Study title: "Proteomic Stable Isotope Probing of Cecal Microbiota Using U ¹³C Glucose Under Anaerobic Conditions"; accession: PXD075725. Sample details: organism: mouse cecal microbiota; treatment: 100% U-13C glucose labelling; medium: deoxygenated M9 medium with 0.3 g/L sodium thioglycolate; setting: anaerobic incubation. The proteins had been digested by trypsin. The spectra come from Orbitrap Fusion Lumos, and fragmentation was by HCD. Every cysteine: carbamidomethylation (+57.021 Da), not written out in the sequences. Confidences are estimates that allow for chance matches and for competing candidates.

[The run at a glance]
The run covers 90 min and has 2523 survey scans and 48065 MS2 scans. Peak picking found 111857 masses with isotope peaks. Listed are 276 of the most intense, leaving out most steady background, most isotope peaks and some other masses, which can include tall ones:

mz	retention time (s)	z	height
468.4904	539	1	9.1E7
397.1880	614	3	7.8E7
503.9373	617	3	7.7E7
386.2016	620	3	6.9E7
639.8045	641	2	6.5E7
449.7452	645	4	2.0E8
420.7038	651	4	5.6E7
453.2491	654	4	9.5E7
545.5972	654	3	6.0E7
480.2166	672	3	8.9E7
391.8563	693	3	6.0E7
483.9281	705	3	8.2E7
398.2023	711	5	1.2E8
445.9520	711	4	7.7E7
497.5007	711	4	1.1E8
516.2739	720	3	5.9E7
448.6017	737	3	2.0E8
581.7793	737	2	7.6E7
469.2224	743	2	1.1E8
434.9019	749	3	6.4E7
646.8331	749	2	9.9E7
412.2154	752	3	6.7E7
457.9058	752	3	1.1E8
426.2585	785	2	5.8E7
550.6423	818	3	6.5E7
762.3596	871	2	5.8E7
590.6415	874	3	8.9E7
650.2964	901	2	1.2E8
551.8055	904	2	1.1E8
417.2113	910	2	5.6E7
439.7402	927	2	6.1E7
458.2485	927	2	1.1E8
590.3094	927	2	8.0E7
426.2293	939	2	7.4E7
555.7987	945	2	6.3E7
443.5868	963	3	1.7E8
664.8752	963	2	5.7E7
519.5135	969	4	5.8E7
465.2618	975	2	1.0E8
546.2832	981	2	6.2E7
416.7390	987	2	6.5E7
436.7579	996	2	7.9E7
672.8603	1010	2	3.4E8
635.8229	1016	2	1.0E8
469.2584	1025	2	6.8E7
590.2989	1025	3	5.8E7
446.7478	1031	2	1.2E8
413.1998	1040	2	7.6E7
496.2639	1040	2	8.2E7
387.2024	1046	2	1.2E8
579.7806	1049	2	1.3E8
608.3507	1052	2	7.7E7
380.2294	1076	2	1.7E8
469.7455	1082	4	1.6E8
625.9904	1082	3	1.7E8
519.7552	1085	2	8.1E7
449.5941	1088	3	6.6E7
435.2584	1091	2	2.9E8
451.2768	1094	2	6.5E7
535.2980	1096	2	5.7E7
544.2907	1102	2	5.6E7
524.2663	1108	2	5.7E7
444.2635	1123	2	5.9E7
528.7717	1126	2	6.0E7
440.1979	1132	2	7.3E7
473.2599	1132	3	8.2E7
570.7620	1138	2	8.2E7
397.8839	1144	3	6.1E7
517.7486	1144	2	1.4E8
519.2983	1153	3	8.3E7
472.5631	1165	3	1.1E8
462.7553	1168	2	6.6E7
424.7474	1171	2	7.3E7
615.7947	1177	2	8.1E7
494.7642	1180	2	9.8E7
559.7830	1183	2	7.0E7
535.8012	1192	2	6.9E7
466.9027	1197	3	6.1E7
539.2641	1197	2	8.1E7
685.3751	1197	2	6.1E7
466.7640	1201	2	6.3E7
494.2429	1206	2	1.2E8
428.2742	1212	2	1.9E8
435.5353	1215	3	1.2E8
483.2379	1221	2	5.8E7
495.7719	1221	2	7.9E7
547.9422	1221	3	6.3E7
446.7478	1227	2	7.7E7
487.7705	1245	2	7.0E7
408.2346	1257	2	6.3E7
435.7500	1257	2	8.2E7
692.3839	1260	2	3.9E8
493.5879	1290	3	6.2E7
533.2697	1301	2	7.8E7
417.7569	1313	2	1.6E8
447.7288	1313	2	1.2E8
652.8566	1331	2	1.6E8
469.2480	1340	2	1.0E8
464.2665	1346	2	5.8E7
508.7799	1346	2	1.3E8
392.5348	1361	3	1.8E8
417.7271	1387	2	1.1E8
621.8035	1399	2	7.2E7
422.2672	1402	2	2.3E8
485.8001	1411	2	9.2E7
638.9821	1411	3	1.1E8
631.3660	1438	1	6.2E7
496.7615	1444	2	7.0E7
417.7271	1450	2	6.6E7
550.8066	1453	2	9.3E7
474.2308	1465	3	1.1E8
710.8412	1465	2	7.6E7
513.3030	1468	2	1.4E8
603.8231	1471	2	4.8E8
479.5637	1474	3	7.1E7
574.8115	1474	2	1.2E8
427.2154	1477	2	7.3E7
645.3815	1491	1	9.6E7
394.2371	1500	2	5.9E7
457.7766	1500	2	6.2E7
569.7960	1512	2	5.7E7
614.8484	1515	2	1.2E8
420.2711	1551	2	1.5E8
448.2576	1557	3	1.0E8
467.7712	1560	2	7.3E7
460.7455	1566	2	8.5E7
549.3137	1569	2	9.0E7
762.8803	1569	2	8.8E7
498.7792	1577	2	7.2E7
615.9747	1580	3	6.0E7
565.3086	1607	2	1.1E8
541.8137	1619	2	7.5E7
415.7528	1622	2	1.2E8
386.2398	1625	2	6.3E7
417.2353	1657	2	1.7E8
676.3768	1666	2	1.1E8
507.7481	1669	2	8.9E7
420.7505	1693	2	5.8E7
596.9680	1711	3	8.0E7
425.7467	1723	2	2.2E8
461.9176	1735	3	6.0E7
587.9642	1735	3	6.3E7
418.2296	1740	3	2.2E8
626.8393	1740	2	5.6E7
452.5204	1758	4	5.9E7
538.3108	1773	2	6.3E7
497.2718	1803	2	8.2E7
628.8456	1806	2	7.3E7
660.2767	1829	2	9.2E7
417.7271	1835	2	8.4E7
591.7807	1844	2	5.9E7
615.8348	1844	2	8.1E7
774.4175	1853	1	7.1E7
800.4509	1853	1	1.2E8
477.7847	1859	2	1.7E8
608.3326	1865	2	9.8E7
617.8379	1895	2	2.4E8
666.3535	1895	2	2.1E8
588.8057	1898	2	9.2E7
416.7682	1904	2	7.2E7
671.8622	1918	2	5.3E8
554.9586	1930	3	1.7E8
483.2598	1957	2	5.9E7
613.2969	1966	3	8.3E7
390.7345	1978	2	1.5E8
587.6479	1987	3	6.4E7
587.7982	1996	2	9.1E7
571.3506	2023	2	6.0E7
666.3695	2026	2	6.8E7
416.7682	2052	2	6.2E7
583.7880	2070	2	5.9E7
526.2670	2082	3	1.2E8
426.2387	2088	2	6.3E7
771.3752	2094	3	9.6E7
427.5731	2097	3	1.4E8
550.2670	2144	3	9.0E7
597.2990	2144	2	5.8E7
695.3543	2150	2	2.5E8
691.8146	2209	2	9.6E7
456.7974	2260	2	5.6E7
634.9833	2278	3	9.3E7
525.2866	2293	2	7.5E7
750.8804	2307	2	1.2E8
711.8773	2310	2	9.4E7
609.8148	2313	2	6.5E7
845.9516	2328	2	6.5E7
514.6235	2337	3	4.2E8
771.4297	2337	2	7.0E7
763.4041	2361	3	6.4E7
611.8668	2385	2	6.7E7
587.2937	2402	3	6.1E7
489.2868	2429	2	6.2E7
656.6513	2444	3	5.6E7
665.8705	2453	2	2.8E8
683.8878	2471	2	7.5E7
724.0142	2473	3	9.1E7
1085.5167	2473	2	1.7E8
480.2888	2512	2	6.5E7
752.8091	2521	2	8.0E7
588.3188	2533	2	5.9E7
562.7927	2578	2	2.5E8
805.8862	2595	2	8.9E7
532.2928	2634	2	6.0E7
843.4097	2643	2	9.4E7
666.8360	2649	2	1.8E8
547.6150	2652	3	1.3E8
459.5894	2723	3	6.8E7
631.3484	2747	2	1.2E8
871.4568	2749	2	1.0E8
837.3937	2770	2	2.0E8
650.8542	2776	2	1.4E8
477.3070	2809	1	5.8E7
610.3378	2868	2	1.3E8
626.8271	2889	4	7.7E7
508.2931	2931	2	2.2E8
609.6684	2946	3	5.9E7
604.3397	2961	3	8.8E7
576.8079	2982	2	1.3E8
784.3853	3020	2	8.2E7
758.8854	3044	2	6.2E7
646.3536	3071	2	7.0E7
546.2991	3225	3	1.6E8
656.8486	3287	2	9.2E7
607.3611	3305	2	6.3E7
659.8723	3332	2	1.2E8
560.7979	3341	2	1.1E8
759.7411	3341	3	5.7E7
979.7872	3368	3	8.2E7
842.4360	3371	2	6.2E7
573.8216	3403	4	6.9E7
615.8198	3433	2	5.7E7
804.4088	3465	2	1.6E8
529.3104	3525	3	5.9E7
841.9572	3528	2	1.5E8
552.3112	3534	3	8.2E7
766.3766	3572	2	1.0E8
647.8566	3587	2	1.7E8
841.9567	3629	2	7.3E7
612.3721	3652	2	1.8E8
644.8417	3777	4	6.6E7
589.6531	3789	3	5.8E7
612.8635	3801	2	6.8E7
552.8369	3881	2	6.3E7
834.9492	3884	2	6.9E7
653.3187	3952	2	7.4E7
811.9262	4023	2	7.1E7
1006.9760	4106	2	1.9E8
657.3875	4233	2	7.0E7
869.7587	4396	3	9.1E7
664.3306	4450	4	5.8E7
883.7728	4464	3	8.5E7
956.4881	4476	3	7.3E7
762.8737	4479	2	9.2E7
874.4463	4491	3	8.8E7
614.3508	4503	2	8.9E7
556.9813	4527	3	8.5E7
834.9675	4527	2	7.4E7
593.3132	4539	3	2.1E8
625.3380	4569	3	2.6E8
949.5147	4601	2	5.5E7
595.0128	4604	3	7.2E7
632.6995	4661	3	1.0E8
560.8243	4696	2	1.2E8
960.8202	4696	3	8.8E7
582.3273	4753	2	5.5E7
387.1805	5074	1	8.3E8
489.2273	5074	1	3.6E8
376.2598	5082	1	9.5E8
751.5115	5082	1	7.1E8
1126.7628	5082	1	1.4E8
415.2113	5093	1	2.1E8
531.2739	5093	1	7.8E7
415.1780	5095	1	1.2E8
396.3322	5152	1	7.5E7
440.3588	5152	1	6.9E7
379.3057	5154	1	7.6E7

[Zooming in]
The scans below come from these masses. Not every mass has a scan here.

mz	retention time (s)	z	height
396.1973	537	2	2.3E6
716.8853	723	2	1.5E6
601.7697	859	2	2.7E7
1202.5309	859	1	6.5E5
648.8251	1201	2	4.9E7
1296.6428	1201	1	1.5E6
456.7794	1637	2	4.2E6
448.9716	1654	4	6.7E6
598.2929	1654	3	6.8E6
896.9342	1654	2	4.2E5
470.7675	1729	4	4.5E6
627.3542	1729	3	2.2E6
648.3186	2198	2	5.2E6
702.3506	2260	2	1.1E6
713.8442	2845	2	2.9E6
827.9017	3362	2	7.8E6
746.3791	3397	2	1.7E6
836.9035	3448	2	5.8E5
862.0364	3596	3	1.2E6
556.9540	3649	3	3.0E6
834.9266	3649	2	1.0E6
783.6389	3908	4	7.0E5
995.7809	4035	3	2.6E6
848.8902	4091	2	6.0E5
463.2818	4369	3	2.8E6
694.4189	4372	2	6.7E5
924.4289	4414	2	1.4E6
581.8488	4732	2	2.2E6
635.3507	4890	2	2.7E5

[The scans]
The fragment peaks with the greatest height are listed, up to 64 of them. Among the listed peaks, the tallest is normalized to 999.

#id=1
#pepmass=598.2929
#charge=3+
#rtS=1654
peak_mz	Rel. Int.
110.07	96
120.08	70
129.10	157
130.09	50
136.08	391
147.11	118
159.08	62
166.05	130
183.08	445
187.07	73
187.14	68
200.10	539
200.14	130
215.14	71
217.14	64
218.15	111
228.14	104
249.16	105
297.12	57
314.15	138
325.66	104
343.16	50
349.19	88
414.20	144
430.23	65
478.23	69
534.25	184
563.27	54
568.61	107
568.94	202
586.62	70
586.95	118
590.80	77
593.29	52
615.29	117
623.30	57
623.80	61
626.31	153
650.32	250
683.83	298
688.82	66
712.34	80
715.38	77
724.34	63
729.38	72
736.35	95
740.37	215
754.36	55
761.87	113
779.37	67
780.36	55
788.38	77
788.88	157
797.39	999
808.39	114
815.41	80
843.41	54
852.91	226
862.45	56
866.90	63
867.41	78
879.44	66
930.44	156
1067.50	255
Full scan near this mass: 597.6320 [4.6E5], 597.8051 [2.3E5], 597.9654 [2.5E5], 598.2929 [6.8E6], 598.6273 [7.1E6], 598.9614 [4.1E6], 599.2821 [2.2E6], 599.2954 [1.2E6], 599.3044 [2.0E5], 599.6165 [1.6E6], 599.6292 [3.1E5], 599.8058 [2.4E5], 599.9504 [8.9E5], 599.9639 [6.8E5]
Top candidate: AQNLDAIHDTVHEMAK (99%)
Interpreted peaks: 110.07 is imm H, 129.10 is y1-H2O, 130.09 is y1-NH3, 147.11 is y1, 159.08 is int. DA-CO, 183.08 is b2-NH3, 187.07 is int. DA, 200.10 is b2, 200.14 is y2-H2O, 218.15 is y2, 228.14 is int. NL, 297.12 is b3-NH3, 314.15 is b3, 343.16 is int. NLD, 349.19 is y3, 414.20 is int. NLDA, 478.23 is y4, 534.25 is y9 2+, 590.80 is y10 2+, 615.29 is y5, 626.31 is y11 2+, 683.83 is y12 2+, 740.37 is y13 2+, 788.38 is y14-H2O 2+, 788.88 is y14-NH3 2+, 797.39 is y14 2+, 815.41 is y7, 852.91 is y15-NH3 2+, 930.44 is y8, 1067.50 is y9

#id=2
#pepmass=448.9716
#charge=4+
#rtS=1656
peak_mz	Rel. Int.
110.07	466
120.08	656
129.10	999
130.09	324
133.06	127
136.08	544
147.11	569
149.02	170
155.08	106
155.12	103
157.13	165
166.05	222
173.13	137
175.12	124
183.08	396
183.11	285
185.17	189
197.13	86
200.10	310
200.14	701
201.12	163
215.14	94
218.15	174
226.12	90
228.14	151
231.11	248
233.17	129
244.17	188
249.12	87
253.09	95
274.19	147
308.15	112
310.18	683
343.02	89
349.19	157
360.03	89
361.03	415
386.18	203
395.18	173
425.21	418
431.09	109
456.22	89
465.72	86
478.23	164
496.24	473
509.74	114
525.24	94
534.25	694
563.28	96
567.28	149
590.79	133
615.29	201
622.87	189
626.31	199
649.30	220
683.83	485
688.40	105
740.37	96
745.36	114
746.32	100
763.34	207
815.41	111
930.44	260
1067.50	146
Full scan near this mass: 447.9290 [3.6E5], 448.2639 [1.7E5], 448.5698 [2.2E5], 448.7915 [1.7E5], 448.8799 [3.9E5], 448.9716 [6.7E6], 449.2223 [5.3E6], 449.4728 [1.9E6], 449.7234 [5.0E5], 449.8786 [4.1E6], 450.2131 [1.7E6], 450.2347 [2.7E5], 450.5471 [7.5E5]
Same neutral mass as scan 1, at another charge and at about the same time. Shared peaks include that scan's y7, y8, y9, y9 2+, y10 2+, y11 2+, y12 2+ and y13 2+.
Top candidate: AQNLDAIHDTVHEMAK (99%)
Interpreted peaks: 110.07 is imm H, 129.10 is y1-H2O, 130.09 is y1-NH3, 147.11 is y1, 183.08 is b2-NH3, 200.10 is b2, 200.14 is y2-H2O, 201.12 is y2-NH3, 218.15 is y2, 308.15 is y5 2+, 349.19 is y3, 456.22 is y12 3+, 465.72 is y8 2+, 478.23 is y4, 525.24 is y9-H2O 2+, 534.25 is y9 2+, 590.79 is y10 2+, 615.29 is y5, 626.31 is y11 2+, 683.83 is y12 2+, 740.37 is y13 2+, 815.41 is y7, 930.44 is y8, 1067.50 is y9

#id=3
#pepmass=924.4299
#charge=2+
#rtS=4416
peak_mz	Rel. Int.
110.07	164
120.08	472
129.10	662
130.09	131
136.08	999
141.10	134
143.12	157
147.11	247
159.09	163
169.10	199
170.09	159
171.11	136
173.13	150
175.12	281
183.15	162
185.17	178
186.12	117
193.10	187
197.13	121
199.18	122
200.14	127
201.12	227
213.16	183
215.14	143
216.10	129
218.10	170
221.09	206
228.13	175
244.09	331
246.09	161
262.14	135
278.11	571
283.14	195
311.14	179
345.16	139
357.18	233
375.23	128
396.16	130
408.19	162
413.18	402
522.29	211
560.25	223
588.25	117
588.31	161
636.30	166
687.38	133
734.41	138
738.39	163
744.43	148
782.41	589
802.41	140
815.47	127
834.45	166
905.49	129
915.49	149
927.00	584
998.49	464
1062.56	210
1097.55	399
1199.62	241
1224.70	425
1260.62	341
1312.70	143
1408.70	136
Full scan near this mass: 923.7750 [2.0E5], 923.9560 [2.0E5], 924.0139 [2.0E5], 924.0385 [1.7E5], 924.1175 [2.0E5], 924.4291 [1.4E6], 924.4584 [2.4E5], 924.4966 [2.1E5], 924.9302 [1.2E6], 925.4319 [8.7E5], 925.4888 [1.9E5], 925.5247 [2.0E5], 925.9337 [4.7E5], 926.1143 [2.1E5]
Top candidate: YGGYFYVSEPYFLDK (99%)
Interpreted peaks: 120.08 is imm F, 129.10 is y1-H2O, 130.09 is y1-NH3, 136.08 is imm Y, 147.11 is y1, 193.10 is a2, 221.09 is b2, 262.14 is y2, 278.11 is b3, 375.23 is y3, 408.19 is int. PYF, 522.29 is y4, 560.25 is a5, 588.25 is b5, 636.30 is int. PYFLD, 782.41 is y6, 998.49 is y8, 1097.55 is y9, 1260.62 is y10

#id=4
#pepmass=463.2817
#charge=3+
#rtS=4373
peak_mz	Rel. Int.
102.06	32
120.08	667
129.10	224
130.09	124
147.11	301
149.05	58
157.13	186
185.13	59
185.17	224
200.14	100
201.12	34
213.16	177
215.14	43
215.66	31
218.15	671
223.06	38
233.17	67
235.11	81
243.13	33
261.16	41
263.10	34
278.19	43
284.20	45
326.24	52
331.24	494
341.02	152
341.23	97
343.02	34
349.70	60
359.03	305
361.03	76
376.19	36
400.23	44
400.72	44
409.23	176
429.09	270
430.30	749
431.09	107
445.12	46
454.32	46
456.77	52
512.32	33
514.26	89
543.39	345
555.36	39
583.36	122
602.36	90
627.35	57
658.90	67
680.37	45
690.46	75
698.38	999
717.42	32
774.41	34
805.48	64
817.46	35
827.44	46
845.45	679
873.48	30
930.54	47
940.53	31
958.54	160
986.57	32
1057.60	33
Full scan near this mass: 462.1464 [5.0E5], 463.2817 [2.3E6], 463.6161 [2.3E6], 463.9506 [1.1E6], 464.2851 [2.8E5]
Top candidate: ALRLEDFLVIAK (99%)
Interpreted peaks: 102.06 is imm E, 120.08 is imm F, 129.10 is y1-H2O, 130.09 is y1-NH3, 147.11 is y1, 157.13 is a2, 185.13 is b2, 185.17 is int. LV-CO, 200.14 is y2-H2O, 201.12 is y2-NH3, 213.16 is int. LV, 215.14 is int. LE-CO, 215.66 is y4 2+, 218.15 is y2, 233.17 is int. FL-CO, 235.11 is int. DF-CO, 243.13 is int. LE, 261.16 is int. FL, 263.10 is int. DF, 284.20 is int. VIA, 326.24 is int. LVI, 331.24 is y3, 341.23 is b3, 349.70 is b6 2+, 376.19 is int. DFL, 430.30 is y4, 454.32 is b4, 512.32 is int. LRLE, 514.26 is int. RLED, 543.39 is y5, 555.36 is a5, 583.36 is b5, 602.36 is y10 2+, 658.90 is y11 2+, 680.37 is b6-H2O, 690.46 is y6, 698.38 is b6, 805.48 is y7, 817.46 is a7, 827.44 is b7-H2O, 845.45 is b7, 930.54 is a8, 940.53 is b8-H2O, 958.54 is b8, 1057.60 is b9

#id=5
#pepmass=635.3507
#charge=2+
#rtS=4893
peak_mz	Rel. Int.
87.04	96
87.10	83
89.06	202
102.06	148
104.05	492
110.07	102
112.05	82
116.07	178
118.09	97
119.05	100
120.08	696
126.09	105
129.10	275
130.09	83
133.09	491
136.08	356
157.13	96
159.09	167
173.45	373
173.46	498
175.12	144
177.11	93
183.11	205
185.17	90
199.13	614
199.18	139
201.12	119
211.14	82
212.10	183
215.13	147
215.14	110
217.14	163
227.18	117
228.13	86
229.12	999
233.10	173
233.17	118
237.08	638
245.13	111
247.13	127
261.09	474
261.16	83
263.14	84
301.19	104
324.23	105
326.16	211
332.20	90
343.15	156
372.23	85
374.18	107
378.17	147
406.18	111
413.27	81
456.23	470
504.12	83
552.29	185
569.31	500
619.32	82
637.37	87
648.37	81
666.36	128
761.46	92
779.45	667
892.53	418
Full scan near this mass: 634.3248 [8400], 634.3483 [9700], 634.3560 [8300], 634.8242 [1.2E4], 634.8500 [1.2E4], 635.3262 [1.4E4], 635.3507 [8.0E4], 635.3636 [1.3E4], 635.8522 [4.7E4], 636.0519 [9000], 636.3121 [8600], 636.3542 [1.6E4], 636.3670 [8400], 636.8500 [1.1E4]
Top candidate: NPMILPIIMEV (99%)
Interpreted peaks: 102.06 is imm E, 104.05 is imm M, 118.09 is y1, 212.10 is b2, 229.12 is y2-H2O, 247.13 is y2, 324.23 is int. ILP, 343.15 is b3, 374.18 is int. IME, 378.17 is y3, 456.23 is b4, 552.29 is b5-NH3, 569.31 is b5, 666.36 is b6, 779.45 is b7, 892.53 is b8

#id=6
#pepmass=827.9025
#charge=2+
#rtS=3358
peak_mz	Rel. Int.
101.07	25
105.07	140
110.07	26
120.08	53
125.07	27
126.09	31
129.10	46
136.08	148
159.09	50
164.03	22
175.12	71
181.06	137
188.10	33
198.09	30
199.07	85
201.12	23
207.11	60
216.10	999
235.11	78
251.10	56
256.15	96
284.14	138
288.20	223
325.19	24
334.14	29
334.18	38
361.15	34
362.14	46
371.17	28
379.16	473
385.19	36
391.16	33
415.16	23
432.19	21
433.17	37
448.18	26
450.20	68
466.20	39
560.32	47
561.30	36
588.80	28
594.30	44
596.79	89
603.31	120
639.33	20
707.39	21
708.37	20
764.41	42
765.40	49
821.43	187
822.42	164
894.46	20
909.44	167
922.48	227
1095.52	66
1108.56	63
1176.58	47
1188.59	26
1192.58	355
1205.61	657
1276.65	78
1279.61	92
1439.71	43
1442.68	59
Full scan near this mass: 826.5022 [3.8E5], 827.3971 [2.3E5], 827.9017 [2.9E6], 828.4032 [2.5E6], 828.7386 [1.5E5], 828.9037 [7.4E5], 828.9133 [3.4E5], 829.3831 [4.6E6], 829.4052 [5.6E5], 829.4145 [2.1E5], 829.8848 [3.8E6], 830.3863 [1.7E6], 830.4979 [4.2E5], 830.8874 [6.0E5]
Top candidate: SQYAPWTGGFGTNLR (99%)
Interpreted peaks: 101.07 is imm Q, 120.08 is imm F, 136.08 is imm Y, 159.09 is imm W, 175.12 is y1, 188.10 is a2, 198.09 is b2-H2O, 199.07 is b2-NH3, 207.11 is int. YA-CO, 216.10 is b2, 235.11 is int. YA, 256.15 is int. PW-CO, 284.14 is int. PW, 288.20 is y2, 361.15 is b3-H2O, 362.14 is b3-NH3, 379.16 is b3, 385.19 is int. PWT, 432.19 is b4-H2O, 433.17 is b4-NH3, 450.20 is b4, 560.32 is y5, 594.30 is y11-H2O 2+, 603.31 is y11 2+, 707.39 is y6, 764.41 is y7, 821.43 is y8, 922.48 is y9, 1108.56 is y10, 1188.59 is y11-NH3, 1205.61 is y11, 1276.65 is y12, 1439.71 is y13

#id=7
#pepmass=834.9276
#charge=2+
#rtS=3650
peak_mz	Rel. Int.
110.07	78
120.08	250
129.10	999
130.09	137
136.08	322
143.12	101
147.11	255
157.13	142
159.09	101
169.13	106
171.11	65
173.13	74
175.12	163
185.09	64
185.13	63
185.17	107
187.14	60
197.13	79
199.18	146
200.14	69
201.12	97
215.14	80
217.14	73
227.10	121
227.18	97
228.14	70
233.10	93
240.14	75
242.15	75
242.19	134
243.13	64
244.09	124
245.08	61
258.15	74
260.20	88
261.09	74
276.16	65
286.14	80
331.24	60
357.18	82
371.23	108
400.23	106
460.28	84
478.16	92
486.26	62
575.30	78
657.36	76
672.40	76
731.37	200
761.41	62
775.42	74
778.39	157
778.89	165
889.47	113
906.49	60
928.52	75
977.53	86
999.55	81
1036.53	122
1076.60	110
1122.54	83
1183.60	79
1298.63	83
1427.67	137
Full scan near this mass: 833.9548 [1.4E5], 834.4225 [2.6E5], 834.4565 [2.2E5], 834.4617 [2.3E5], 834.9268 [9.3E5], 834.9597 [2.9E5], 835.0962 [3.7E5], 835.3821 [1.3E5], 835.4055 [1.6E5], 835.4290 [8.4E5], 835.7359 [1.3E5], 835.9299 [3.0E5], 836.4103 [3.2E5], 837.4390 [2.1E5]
Top candidate: IKEDFFNSIDEAIK (99%)
Interpreted peaks: 120.08 is imm F, 129.10 is y1-H2O, 130.09 is y1-NH3, 147.11 is y1, 242.19 is b2, 260.20 is y2, 331.24 is y3, 371.23 is b3, 460.28 is y4, 486.26 is b4, 575.30 is y5, 775.42 is y7, 778.39 is y13 2+, 778.89 is y13 2+ iso1, 889.47 is y8, 1036.53 is y9, 1183.60 is y10, 1298.63 is y11, 1427.67 is y12

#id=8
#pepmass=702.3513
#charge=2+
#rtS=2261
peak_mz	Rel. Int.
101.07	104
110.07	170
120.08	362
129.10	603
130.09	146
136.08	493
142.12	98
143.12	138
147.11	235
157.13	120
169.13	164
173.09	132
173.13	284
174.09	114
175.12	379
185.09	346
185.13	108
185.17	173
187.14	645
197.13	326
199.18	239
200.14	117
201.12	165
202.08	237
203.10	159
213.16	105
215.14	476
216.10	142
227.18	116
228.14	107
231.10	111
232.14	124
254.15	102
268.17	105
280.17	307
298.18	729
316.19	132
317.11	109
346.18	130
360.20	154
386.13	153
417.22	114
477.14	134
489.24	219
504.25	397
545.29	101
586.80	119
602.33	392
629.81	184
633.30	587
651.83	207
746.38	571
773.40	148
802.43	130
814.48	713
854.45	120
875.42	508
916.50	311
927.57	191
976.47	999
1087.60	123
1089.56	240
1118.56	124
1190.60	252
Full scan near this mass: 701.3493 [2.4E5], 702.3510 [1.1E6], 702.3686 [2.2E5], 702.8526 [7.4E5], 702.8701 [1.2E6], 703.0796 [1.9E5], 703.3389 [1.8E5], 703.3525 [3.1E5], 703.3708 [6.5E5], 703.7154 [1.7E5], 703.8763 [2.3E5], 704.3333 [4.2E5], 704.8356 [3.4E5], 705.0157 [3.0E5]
Top candidate: NSDCIIVLEQGR (99%)
Interpreted peaks: 101.07 is imm Q, 174.09 is a2, 175.12 is y1, 202.08 is b2, 232.14 is y2, 317.11 is b3, 360.20 is y3, 477.14 is b4, 489.24 is y4, 602.33 is y5, 814.48 is y7, 927.57 is y8, 1087.60 is y9

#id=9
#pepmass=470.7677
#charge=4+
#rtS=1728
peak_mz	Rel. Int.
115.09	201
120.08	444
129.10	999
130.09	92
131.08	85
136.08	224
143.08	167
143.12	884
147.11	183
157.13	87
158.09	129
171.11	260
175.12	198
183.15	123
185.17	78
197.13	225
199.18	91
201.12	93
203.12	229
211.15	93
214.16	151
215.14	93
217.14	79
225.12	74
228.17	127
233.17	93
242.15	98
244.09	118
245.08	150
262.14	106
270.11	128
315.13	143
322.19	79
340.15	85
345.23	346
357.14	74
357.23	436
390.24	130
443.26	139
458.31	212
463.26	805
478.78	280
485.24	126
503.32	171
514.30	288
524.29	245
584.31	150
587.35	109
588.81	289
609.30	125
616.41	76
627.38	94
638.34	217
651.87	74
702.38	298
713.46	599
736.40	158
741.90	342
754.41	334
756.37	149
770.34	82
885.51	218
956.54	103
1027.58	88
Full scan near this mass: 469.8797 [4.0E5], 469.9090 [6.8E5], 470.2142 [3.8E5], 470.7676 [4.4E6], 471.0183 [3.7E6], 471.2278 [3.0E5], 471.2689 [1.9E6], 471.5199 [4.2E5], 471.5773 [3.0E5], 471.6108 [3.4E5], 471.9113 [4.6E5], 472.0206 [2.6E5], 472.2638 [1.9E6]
Top candidate: AVVKPGDSVAAGDPLLKDK (99%)
Interpreted peaks: 129.10 is y1-H2O, 130.09 is y1-NH3, 143.12 is a2, 147.11 is y1, 171.11 is b2, 242.15 is int. VAA, 244.09 is int. AGD, 262.14 is y2, 270.11 is int. PGD, 315.13 is int. AAGD, 357.14 is int. PGDS, 357.23 is y6 2+, 390.24 is y3, 443.26 is y8 2+, 478.78 is y9 2+, 503.32 is y4, 514.30 is y10 2+, 584.31 is b13 2+, 616.41 is y5, 713.46 is y6, 736.40 is b8-H2O, 741.90 is y15 2+, 754.41 is b8, 885.51 is y8, 956.54 is y9, 1027.58 is y10

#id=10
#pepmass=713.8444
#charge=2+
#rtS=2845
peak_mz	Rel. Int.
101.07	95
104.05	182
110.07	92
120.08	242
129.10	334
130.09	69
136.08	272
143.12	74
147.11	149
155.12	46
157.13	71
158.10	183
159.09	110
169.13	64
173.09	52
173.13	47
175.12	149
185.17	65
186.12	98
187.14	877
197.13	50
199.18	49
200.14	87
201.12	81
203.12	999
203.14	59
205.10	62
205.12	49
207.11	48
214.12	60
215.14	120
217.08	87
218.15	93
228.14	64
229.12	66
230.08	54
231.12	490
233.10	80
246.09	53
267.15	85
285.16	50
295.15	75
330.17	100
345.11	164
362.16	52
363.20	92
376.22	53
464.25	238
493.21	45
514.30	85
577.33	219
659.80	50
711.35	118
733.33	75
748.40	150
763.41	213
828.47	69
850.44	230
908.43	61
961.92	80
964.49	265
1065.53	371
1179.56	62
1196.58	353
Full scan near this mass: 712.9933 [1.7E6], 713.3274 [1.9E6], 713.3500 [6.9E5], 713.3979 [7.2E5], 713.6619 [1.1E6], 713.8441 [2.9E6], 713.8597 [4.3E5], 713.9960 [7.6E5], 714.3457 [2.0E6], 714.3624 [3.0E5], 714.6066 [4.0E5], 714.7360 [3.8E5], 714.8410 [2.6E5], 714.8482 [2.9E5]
Top candidate: MVMTNSWLTSTR (99%)
Interpreted peaks: 104.05 is imm M, 159.09 is imm W, 175.12 is y1, 187.14 is int. LT-CO, 197.13 is int. LT-H2O, 203.12 is a2, 205.10 is int. MT-CO, 215.14 is int. LT, 231.12 is b2, 233.10 is int. MT, 362.16 is b3, 363.20 is y3, 464.25 is y4, 577.33 is y5, 763.41 is y6, 850.44 is y7, 964.49 is y8, 1065.53 is y9, 1179.56 is y10-NH3, 1196.58 is y10

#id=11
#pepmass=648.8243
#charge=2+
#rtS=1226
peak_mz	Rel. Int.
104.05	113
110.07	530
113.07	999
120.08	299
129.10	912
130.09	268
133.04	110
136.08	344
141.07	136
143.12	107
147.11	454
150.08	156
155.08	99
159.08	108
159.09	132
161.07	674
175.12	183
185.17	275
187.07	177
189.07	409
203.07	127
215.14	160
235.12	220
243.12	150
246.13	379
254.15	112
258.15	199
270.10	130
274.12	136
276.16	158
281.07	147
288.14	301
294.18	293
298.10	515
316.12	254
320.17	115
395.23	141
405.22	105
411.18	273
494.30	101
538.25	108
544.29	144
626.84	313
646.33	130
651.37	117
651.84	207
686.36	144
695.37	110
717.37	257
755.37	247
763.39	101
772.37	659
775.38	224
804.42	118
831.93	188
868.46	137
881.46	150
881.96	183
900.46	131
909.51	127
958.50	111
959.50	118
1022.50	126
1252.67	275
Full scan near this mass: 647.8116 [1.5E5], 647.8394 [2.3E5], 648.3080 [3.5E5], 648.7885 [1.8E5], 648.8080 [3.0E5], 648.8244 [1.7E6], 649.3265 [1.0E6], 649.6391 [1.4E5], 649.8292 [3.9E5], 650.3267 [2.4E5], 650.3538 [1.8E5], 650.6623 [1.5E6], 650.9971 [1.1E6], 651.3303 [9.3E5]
Top candidate: ADEILHNIDEK (85%)
Interpreted peaks: 110.07 is imm H, 129.10 is y1-H2O, 130.09 is y1-NH3, 147.11 is y1, 159.08 is a2, 187.07 is b2, 258.15 is y2-H2O, 276.16 is y2, 316.12 is b3, 755.37 is y6, 775.38 is b7-H2O, 868.46 is y7

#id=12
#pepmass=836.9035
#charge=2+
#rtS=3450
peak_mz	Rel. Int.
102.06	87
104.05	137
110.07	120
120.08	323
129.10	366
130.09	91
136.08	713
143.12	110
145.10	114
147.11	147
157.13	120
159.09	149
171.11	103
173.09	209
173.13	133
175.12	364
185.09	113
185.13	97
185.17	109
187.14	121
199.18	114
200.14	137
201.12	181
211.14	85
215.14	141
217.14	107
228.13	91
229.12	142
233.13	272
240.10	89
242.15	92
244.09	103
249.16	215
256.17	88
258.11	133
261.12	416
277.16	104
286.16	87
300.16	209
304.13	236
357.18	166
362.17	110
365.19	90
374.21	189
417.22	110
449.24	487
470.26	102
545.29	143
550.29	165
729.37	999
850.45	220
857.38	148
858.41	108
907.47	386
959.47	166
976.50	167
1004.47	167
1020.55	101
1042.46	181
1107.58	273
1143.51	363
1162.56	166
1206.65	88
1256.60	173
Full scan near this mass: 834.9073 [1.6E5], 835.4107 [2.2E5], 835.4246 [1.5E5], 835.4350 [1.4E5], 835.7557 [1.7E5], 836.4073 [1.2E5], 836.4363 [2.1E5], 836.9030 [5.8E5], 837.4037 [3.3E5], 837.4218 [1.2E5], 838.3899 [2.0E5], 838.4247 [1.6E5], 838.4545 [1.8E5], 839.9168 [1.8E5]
Top candidate: TAMLLTNAYNFEER (99%)
Interpreted peaks: 102.06 is imm E, 104.05 is imm M, 120.08 is imm F, 136.08 is imm Y, 145.10 is a2, 173.09 is b2, 175.12 is y1, 304.13 is b3, 417.22 is b4, 857.38 is y6, 1042.46 is y8, 1143.51 is y9, 1256.60 is y10

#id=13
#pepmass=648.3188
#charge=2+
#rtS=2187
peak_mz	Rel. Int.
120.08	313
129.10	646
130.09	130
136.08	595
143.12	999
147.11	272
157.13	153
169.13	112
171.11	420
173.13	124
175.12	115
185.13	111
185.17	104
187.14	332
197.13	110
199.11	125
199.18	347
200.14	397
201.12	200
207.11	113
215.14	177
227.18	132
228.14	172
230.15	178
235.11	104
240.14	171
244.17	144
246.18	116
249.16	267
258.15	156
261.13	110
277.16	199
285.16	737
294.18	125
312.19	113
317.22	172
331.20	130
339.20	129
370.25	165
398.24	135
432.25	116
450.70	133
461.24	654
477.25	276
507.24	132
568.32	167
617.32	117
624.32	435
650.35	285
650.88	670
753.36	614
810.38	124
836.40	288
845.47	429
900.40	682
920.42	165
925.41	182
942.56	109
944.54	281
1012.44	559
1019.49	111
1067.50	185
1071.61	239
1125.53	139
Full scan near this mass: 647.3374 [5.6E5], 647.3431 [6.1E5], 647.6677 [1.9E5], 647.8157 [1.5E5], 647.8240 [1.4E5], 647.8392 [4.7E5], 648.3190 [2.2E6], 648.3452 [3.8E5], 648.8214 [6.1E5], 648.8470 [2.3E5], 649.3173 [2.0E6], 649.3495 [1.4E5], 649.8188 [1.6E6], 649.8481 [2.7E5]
Top candidate: GIISDCAFTSPK (99%)
Interpreted peaks: 120.08 is imm F, 129.10 is y1-H2O, 130.09 is y1-NH3, 143.12 is a2, 147.11 is y1, 171.11 is b2, 244.17 is y2, 331.20 is y3, 432.25 is y4, 650.35 is y6, 810.38 is y7, 925.41 is y8, 1012.44 is y9, 1125.53 is y10

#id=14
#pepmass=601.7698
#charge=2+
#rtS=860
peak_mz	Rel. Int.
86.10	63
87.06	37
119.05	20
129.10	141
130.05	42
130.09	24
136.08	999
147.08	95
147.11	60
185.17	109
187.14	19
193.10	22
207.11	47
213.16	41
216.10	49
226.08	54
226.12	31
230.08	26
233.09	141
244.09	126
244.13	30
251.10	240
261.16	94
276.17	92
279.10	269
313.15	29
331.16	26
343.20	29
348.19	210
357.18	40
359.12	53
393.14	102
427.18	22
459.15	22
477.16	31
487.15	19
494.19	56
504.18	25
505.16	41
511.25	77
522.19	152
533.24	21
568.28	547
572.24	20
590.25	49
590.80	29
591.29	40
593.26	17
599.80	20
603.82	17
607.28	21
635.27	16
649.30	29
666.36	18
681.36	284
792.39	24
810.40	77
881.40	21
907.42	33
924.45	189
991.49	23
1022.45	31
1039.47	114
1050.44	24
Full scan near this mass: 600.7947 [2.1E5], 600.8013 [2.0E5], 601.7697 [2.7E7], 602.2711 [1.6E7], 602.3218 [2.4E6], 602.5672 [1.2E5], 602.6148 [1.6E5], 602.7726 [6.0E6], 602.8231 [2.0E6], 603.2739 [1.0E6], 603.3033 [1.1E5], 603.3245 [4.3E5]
Top candidate: YDNEIGYSNK (99%)
Interpreted peaks: 86.10 is imm L/I, 87.06 is imm N, 129.10 is y1-H2O, 130.09 is y1-NH3, 136.08 is imm Y, 147.11 is y1, 216.10 is int. NE-CO, 226.08 is int. NE-H2O, 230.08 is int. DN, 244.09 is int. NE, 244.13 is y2-NH3, 251.10 is a2, 261.16 is y2, 279.10 is b2, 331.16 is y3-NH3, 348.19 is y3, 357.18 is int. NEI, 359.12 is int. DNE, 393.14 is b3, 494.19 is a4, 504.18 is b4-H2O, 505.16 is b4-NH3, 511.25 is y4, 522.19 is b4, 568.28 is y5, 593.26 is precursor-NH3 2+, 607.28 is a5, 635.27 is b5, 681.36 is y6, 792.39 is y7-H2O, 810.40 is y7, 907.42 is y8-NH3, 924.45 is y8, 1022.45 is y9-NH3, 1039.47 is y9

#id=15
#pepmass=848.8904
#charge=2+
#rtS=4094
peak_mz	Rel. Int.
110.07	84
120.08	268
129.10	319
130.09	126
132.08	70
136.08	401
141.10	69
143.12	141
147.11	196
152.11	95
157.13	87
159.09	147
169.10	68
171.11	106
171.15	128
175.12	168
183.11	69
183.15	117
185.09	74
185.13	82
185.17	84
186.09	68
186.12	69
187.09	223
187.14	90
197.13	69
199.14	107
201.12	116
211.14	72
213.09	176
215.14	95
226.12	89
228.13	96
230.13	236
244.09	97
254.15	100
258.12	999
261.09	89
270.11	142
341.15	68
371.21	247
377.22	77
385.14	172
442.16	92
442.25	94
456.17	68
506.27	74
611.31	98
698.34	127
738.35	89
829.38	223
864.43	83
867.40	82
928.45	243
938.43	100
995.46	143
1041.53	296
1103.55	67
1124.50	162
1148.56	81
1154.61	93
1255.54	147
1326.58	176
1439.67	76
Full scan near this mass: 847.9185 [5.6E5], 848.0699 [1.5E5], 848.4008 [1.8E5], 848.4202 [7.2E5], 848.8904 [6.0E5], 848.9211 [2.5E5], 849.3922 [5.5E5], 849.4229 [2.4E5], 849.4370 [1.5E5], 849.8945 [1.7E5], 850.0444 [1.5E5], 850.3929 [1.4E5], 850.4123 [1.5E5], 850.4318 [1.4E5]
Top candidate: AWIAMEQETMEMVK (99%)
Interpreted peaks: 129.10 is y1-H2O, 130.09 is y1-NH3, 147.11 is y1, 159.09 is imm W, 230.13 is a2, 258.12 is b2, 371.21 is b3, 377.22 is y3, 442.25 is b4, 506.27 is y4, 738.35 is y6, 867.40 is y7, 995.46 is y8, 1124.50 is y9, 1255.54 is y10, 1326.58 is y11, 1439.67 is y12

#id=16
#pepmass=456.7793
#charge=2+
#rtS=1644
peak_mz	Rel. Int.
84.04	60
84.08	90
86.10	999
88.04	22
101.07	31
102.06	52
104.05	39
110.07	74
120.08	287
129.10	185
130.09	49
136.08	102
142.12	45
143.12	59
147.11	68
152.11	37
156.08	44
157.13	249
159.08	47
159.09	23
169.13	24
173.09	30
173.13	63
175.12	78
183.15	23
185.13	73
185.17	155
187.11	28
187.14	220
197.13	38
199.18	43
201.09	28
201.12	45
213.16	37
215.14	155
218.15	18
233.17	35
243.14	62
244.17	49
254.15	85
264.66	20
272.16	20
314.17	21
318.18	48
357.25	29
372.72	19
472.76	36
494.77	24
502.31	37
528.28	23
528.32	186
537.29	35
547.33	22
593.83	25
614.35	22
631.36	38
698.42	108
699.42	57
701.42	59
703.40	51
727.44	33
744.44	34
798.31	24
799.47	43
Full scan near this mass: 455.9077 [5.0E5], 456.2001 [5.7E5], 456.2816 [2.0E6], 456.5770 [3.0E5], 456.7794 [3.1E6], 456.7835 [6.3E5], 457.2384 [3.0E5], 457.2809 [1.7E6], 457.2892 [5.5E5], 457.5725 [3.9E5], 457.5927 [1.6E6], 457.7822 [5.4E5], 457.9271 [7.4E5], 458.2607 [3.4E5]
Top candidate: LTGLPIGGGK (99%)
Interpreted peaks: 84.08 is imm K-NH3, 86.10 is imm L/I, 129.10 is y1-H2O, 130.09 is y1-NH3, 147.11 is y1, 159.08 is int. TG, 187.11 is y2-NH3, 187.14 is a2, 197.13 is b2-H2O, 215.14 is b2, 244.17 is a3, 254.15 is b3-H2O, 264.66 is y6 2+, 272.16 is b3, 318.18 is y4, 528.32 is y6, 698.42 is y8, 799.47 is y9

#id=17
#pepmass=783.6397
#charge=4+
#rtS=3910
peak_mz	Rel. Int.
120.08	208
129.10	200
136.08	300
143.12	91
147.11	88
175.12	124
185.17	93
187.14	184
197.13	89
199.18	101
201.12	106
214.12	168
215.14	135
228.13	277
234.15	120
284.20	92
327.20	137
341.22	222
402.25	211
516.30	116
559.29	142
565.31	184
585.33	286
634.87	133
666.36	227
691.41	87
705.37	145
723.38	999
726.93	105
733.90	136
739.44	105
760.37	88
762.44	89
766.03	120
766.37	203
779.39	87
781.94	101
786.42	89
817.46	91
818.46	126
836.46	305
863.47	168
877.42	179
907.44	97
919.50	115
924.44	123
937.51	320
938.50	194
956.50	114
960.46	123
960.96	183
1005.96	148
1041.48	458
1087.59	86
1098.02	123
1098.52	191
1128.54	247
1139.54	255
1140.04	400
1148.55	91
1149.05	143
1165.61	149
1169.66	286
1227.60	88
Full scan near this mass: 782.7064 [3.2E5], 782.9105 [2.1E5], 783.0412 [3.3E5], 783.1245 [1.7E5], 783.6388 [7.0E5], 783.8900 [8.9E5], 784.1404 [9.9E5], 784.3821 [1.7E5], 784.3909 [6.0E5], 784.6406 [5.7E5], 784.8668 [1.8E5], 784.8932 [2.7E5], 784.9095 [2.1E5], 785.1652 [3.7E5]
Top candidate: VNLIGEHTDYNGGHVFPCALTIGTYGVAR (90%)
Interpreted peaks: 120.08 is imm F, 136.08 is imm Y, 175.12 is y1, 187.14 is int. LT-CO, 197.13 is int. LT-H2O, 214.12 is b2, 215.14 is int. LT, 228.13 is int. NL, 284.20 is int. LIG, 327.20 is b3, 341.22 is int. NLI, 402.25 is y4, 565.31 is y5, 666.36 is y6, 705.37 is y7-H2O, 723.38 is y7, 766.03 is b21 3+, 766.37 is b21 3+ iso1, 779.39 is precursor-NH3 4+, 818.46 is y8-H2O, 836.46 is y8, 877.42 is b16 2+, 919.50 is y9-H2O, 937.51 is y9, 1005.96 is b18 2+, 1041.48 is b19 2+, 1098.02 is b20 2+, 1098.52 is b20 2+ iso1, 1139.54 is b21-H2O 2+, 1140.04 is b21-NH3 2+, 1148.55 is b21 2+, 1149.05 is b21 2+ iso1

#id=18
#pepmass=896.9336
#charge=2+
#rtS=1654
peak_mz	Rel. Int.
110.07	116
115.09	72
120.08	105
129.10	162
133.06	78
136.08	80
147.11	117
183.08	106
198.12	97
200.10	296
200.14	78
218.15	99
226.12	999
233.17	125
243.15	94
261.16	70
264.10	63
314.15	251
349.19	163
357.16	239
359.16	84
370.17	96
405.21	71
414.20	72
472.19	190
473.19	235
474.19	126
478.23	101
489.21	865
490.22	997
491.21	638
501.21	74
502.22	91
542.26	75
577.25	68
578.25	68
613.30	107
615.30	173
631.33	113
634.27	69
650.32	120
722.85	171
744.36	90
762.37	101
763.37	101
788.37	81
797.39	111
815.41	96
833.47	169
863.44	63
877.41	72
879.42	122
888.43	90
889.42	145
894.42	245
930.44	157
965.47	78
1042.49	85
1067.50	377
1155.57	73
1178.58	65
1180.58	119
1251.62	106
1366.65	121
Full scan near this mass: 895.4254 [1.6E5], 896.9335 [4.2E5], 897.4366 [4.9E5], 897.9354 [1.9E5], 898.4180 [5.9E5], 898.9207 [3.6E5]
The same neutral mass as scan 1, at another charge and at about the same time. Shared peaks include that scan's y2, y3, y4, y5, y7, y8, y9 and y14 2+.
Top candidate: AQNLDAIHDTVHEMAK (99%)
Interpreted peaks: 110.07 is imm H, 129.10 is y1-H2O, 147.11 is y1, 183.08 is b2-NH3, 200.10 is b2, 200.14 is y2-H2O, 218.15 is y2, 314.15 is b3, 349.19 is y3, 414.20 is int. NLDA, 478.23 is y4, 542.26 is b5, 613.30 is b6, 615.30 is y5, 722.85 is b13 2+, 788.37 is b14 2+, 797.39 is y14 2+, 815.41 is y7, 863.44 is b8, 888.43 is precursor-NH3 2+, 930.44 is y8, 1067.50 is y9, 1178.58 is b11, 1180.58 is y10, 1251.62 is y11, 1366.65 is y12

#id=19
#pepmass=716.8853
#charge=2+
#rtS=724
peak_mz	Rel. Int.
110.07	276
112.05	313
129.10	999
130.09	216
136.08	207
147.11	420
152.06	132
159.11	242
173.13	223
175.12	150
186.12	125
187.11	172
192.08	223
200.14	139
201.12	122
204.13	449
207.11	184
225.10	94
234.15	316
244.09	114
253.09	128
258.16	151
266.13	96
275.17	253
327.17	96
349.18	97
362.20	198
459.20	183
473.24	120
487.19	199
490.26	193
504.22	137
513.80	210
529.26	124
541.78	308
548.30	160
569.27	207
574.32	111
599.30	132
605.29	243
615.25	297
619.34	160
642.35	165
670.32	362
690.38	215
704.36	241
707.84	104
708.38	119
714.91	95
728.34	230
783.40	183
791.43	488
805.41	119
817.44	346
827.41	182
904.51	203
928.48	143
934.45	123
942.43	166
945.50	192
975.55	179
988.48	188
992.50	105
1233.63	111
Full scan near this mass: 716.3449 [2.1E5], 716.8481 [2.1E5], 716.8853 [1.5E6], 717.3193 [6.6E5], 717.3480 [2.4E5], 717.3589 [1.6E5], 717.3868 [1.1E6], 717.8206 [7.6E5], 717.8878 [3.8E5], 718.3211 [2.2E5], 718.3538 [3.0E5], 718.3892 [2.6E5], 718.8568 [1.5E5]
Top candidate: KAEEAITAAGGTVSK (99%)
Interpreted peaks: 129.10 is y1-H2O, 130.09 is y1-NH3, 147.11 is y1, 200.14 is b2, 234.15 is y2, 529.26 is b5, 548.30 is y6, 619.34 is y7, 642.35 is b6, 690.38 is y8, 708.38 is precursor-NH3 2+, 791.43 is y9, 904.51 is y10, 975.55 is y11, 1233.63 is y13
Probably mixed in: AYDHQLVDQSAGK [z=2] - 204.13 is y2, 275.17 is y3, 362.20 is y4, 487.19 is b4, 490.26 is y5, 605.29 is y6, 615.25 is b5, 704.36 is y7, 728.34 is b6, 817.44 is y8, 827.41 is b7, 942.43 is b8, 945.50 is y9

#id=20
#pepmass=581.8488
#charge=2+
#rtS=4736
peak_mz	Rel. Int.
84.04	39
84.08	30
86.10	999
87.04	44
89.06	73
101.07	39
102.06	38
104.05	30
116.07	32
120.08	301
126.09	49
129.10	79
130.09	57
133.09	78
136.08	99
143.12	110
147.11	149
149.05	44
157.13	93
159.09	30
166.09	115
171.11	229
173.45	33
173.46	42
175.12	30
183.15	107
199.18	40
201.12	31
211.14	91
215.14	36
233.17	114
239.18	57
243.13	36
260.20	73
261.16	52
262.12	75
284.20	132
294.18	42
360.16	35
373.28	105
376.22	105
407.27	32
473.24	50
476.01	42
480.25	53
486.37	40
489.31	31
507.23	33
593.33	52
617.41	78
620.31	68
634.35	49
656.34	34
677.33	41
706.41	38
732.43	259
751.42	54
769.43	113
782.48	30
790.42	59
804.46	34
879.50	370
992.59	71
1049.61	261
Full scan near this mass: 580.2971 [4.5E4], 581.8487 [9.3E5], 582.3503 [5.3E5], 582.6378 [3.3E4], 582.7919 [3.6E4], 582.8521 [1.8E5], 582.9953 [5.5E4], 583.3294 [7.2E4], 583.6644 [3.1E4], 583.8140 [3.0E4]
Top candidate: IGLFDMILIK (99%)
Interpreted peaks: 84.08 is imm K-NH3, 86.10 is imm L/I, 104.05 is imm M, 120.08 is imm F, 129.10 is y1-H2O, 130.09 is y1-NH3, 143.12 is a2, 147.11 is y1, 171.11 is b2, 233.17 is int. LF-CO, 260.20 is y2, 261.16 is int. LF, 284.20 is b3, 360.16 is int. DMI, 373.28 is y3, 473.24 is int. DMIL, 486.37 is y4, 507.23 is int. LFDM, 617.41 is y5, 677.33 is b6, 732.43 is y6, 790.42 is b7, 879.50 is y7, 992.59 is y8, 1049.61 is y9

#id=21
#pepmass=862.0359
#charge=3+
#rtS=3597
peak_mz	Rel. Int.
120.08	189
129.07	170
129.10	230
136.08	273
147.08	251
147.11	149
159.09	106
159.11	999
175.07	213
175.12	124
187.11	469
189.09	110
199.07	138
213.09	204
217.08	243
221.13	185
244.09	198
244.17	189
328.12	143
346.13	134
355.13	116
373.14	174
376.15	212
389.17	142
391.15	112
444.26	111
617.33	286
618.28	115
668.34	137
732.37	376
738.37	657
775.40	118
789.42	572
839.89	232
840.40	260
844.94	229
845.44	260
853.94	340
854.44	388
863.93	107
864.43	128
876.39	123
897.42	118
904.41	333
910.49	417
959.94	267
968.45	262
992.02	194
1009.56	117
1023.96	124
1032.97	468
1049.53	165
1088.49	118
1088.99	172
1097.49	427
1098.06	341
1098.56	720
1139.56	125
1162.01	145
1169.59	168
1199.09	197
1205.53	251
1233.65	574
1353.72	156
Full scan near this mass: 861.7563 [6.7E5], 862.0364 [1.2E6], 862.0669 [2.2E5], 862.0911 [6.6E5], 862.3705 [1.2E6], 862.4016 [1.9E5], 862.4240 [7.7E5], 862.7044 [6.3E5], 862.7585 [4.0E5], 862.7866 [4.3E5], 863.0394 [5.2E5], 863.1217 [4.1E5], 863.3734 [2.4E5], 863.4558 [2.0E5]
Top candidate: SSSEEEQESDLSHEINDSFTWK (90%)
Interpreted peaks: 120.08 is imm F, 129.10 is y1-H2O, 147.08 is a2, 147.11 is y1, 159.09 is imm W, 175.07 is b2, 244.09 is b3-H2O, 328.12 is int. SEE-H2O, 346.13 is int. SEE, 373.14 is b4-H2O, 391.15 is b4, 668.34 is y5, 839.89 is y14 2+, 840.40 is y14 2+ iso1, 897.42 is y7, 904.41 is y15 2+, 959.94 is y16-NH3 2+, 968.45 is y16 2+, 1023.96 is y17-H2O 2+, 1032.97 is y17 2+, 1088.49 is y18-H2O 2+, 1088.99 is y18-H2O 2+ iso1, 1097.49 is y18 2+, 1162.01 is y19 2+, 1205.53 is y20 2+

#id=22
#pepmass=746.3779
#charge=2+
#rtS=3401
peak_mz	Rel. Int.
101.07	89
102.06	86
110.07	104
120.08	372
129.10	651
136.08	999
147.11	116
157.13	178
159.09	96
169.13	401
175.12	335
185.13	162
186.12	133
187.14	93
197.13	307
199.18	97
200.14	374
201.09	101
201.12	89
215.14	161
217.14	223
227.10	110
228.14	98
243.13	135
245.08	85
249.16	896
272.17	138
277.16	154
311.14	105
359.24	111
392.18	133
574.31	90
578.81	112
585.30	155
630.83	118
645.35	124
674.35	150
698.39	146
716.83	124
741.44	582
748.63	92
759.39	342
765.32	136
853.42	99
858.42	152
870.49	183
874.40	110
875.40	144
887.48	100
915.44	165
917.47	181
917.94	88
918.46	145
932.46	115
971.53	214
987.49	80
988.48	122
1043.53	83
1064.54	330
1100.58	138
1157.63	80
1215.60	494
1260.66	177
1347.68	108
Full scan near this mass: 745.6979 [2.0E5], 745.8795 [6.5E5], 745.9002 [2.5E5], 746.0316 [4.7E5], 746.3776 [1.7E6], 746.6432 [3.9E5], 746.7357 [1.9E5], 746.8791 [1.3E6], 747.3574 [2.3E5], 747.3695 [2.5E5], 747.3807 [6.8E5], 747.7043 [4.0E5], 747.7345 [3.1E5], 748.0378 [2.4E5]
Top candidate: YIDETEPWVLAR (99%)
Interpreted peaks: 102.06 is imm E, 136.08 is imm Y, 159.09 is imm W, 175.12 is y1, 249.16 is a2, 277.16 is b2, 359.24 is y3, 392.18 is b3, 741.44 is y6, 870.49 is y7, 971.53 is y8, 1100.58 is y9, 1215.60 is y10

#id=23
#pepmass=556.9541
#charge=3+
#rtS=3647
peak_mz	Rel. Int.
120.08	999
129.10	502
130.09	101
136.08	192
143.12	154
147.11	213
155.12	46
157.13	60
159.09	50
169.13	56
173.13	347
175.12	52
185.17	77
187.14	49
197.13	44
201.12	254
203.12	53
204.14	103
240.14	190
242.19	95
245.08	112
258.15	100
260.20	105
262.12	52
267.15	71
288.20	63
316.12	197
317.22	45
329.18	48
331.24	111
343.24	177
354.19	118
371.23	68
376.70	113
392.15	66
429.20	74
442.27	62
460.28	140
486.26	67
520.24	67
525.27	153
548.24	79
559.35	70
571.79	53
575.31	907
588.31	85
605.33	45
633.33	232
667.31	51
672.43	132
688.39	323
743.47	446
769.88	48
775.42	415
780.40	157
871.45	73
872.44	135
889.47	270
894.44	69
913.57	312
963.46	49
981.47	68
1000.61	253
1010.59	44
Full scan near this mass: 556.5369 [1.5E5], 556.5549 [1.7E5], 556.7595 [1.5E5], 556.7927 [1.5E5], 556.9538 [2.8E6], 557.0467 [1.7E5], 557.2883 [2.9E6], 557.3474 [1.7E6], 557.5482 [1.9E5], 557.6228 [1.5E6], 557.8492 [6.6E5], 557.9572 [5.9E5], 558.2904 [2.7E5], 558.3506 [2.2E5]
Same neutral mass as scan 7, at another charge and at about the same time. Shared peaks include scan 7's b4, y1, y2, y3, y4, y5, y7 and y8.
Top candidate: IKEDFFNSIDEAIK (99%)
Interpreted peaks: 120.08 is imm F, 129.10 is y1-H2O, 130.09 is y1-NH3, 147.11 is y1, 173.13 is int. SI-CO, 201.12 is int. SI, 240.14 is int. KE-H2O, 242.19 is b2, 245.08 is int. ED, 258.15 is int. KE, 260.20 is y2, 262.12 is int. FN, 316.12 is int. DEA, 331.24 is y3, 343.24 is a3, 371.23 is b3, 392.15 is int. EDF, 429.20 is int. IDEA, 442.27 is y4-H2O, 460.28 is y4, 486.26 is b4, 520.24 is int. KEDF, 575.31 is y5, 605.33 is a5, 633.33 is b5, 688.39 is y6, 769.88 is y13-NH3 2+, 775.42 is y7, 780.40 is b6, 871.45 is y8-H2O, 872.44 is y8-NH3, 889.47 is y8, 894.44 is b7, 963.46 is b8-H2O, 981.47 is b8

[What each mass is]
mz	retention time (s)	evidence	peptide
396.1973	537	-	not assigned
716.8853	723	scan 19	KAEEAITAAGGTVSK
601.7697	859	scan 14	YDNEIGYSNK
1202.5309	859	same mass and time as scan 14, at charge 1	YDNEIGYSNK
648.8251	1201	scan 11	ADEILHNIDEK
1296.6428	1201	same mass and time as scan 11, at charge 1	ADEILHNIDEK
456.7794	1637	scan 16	LTGLPIGGGK
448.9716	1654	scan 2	AQNLDAIHDTVHEMAK
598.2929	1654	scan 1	AQNLDAIHDTVHEMAK
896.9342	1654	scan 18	AQNLDAIHDTVHEMAK
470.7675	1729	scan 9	AVVKPGDSVAAGDPLLKDK
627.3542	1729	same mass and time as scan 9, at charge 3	AVVKPGDSVAAGDPLLKDK
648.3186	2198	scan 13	GIISDCAFTSPK
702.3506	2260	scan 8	NSDCIIVLEQGR
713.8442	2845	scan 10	MVMTNSWLTSTR
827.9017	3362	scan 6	SQYAPWTGGFGTNLR
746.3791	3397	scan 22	YIDETEPWVLAR
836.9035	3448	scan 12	TAMLLTNAYNFEER
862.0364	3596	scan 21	SSSEEEQESDLSHEINDSFTWK
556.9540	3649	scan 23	IKEDFFNSIDEAIK
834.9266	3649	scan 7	IKEDFFNSIDEAIK
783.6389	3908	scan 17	VNLIGEHTDYNGGHVFPCALTIGTYGVAR
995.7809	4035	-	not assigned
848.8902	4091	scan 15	AWIAMEQETMEMVK
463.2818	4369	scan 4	ALRLEDFLVIAK
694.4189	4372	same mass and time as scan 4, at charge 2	ALRLEDFLVIAK
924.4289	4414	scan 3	YGGYFYVSEPYFLDK
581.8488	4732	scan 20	IGLFDMILIK
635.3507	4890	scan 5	NPMILPIIMEV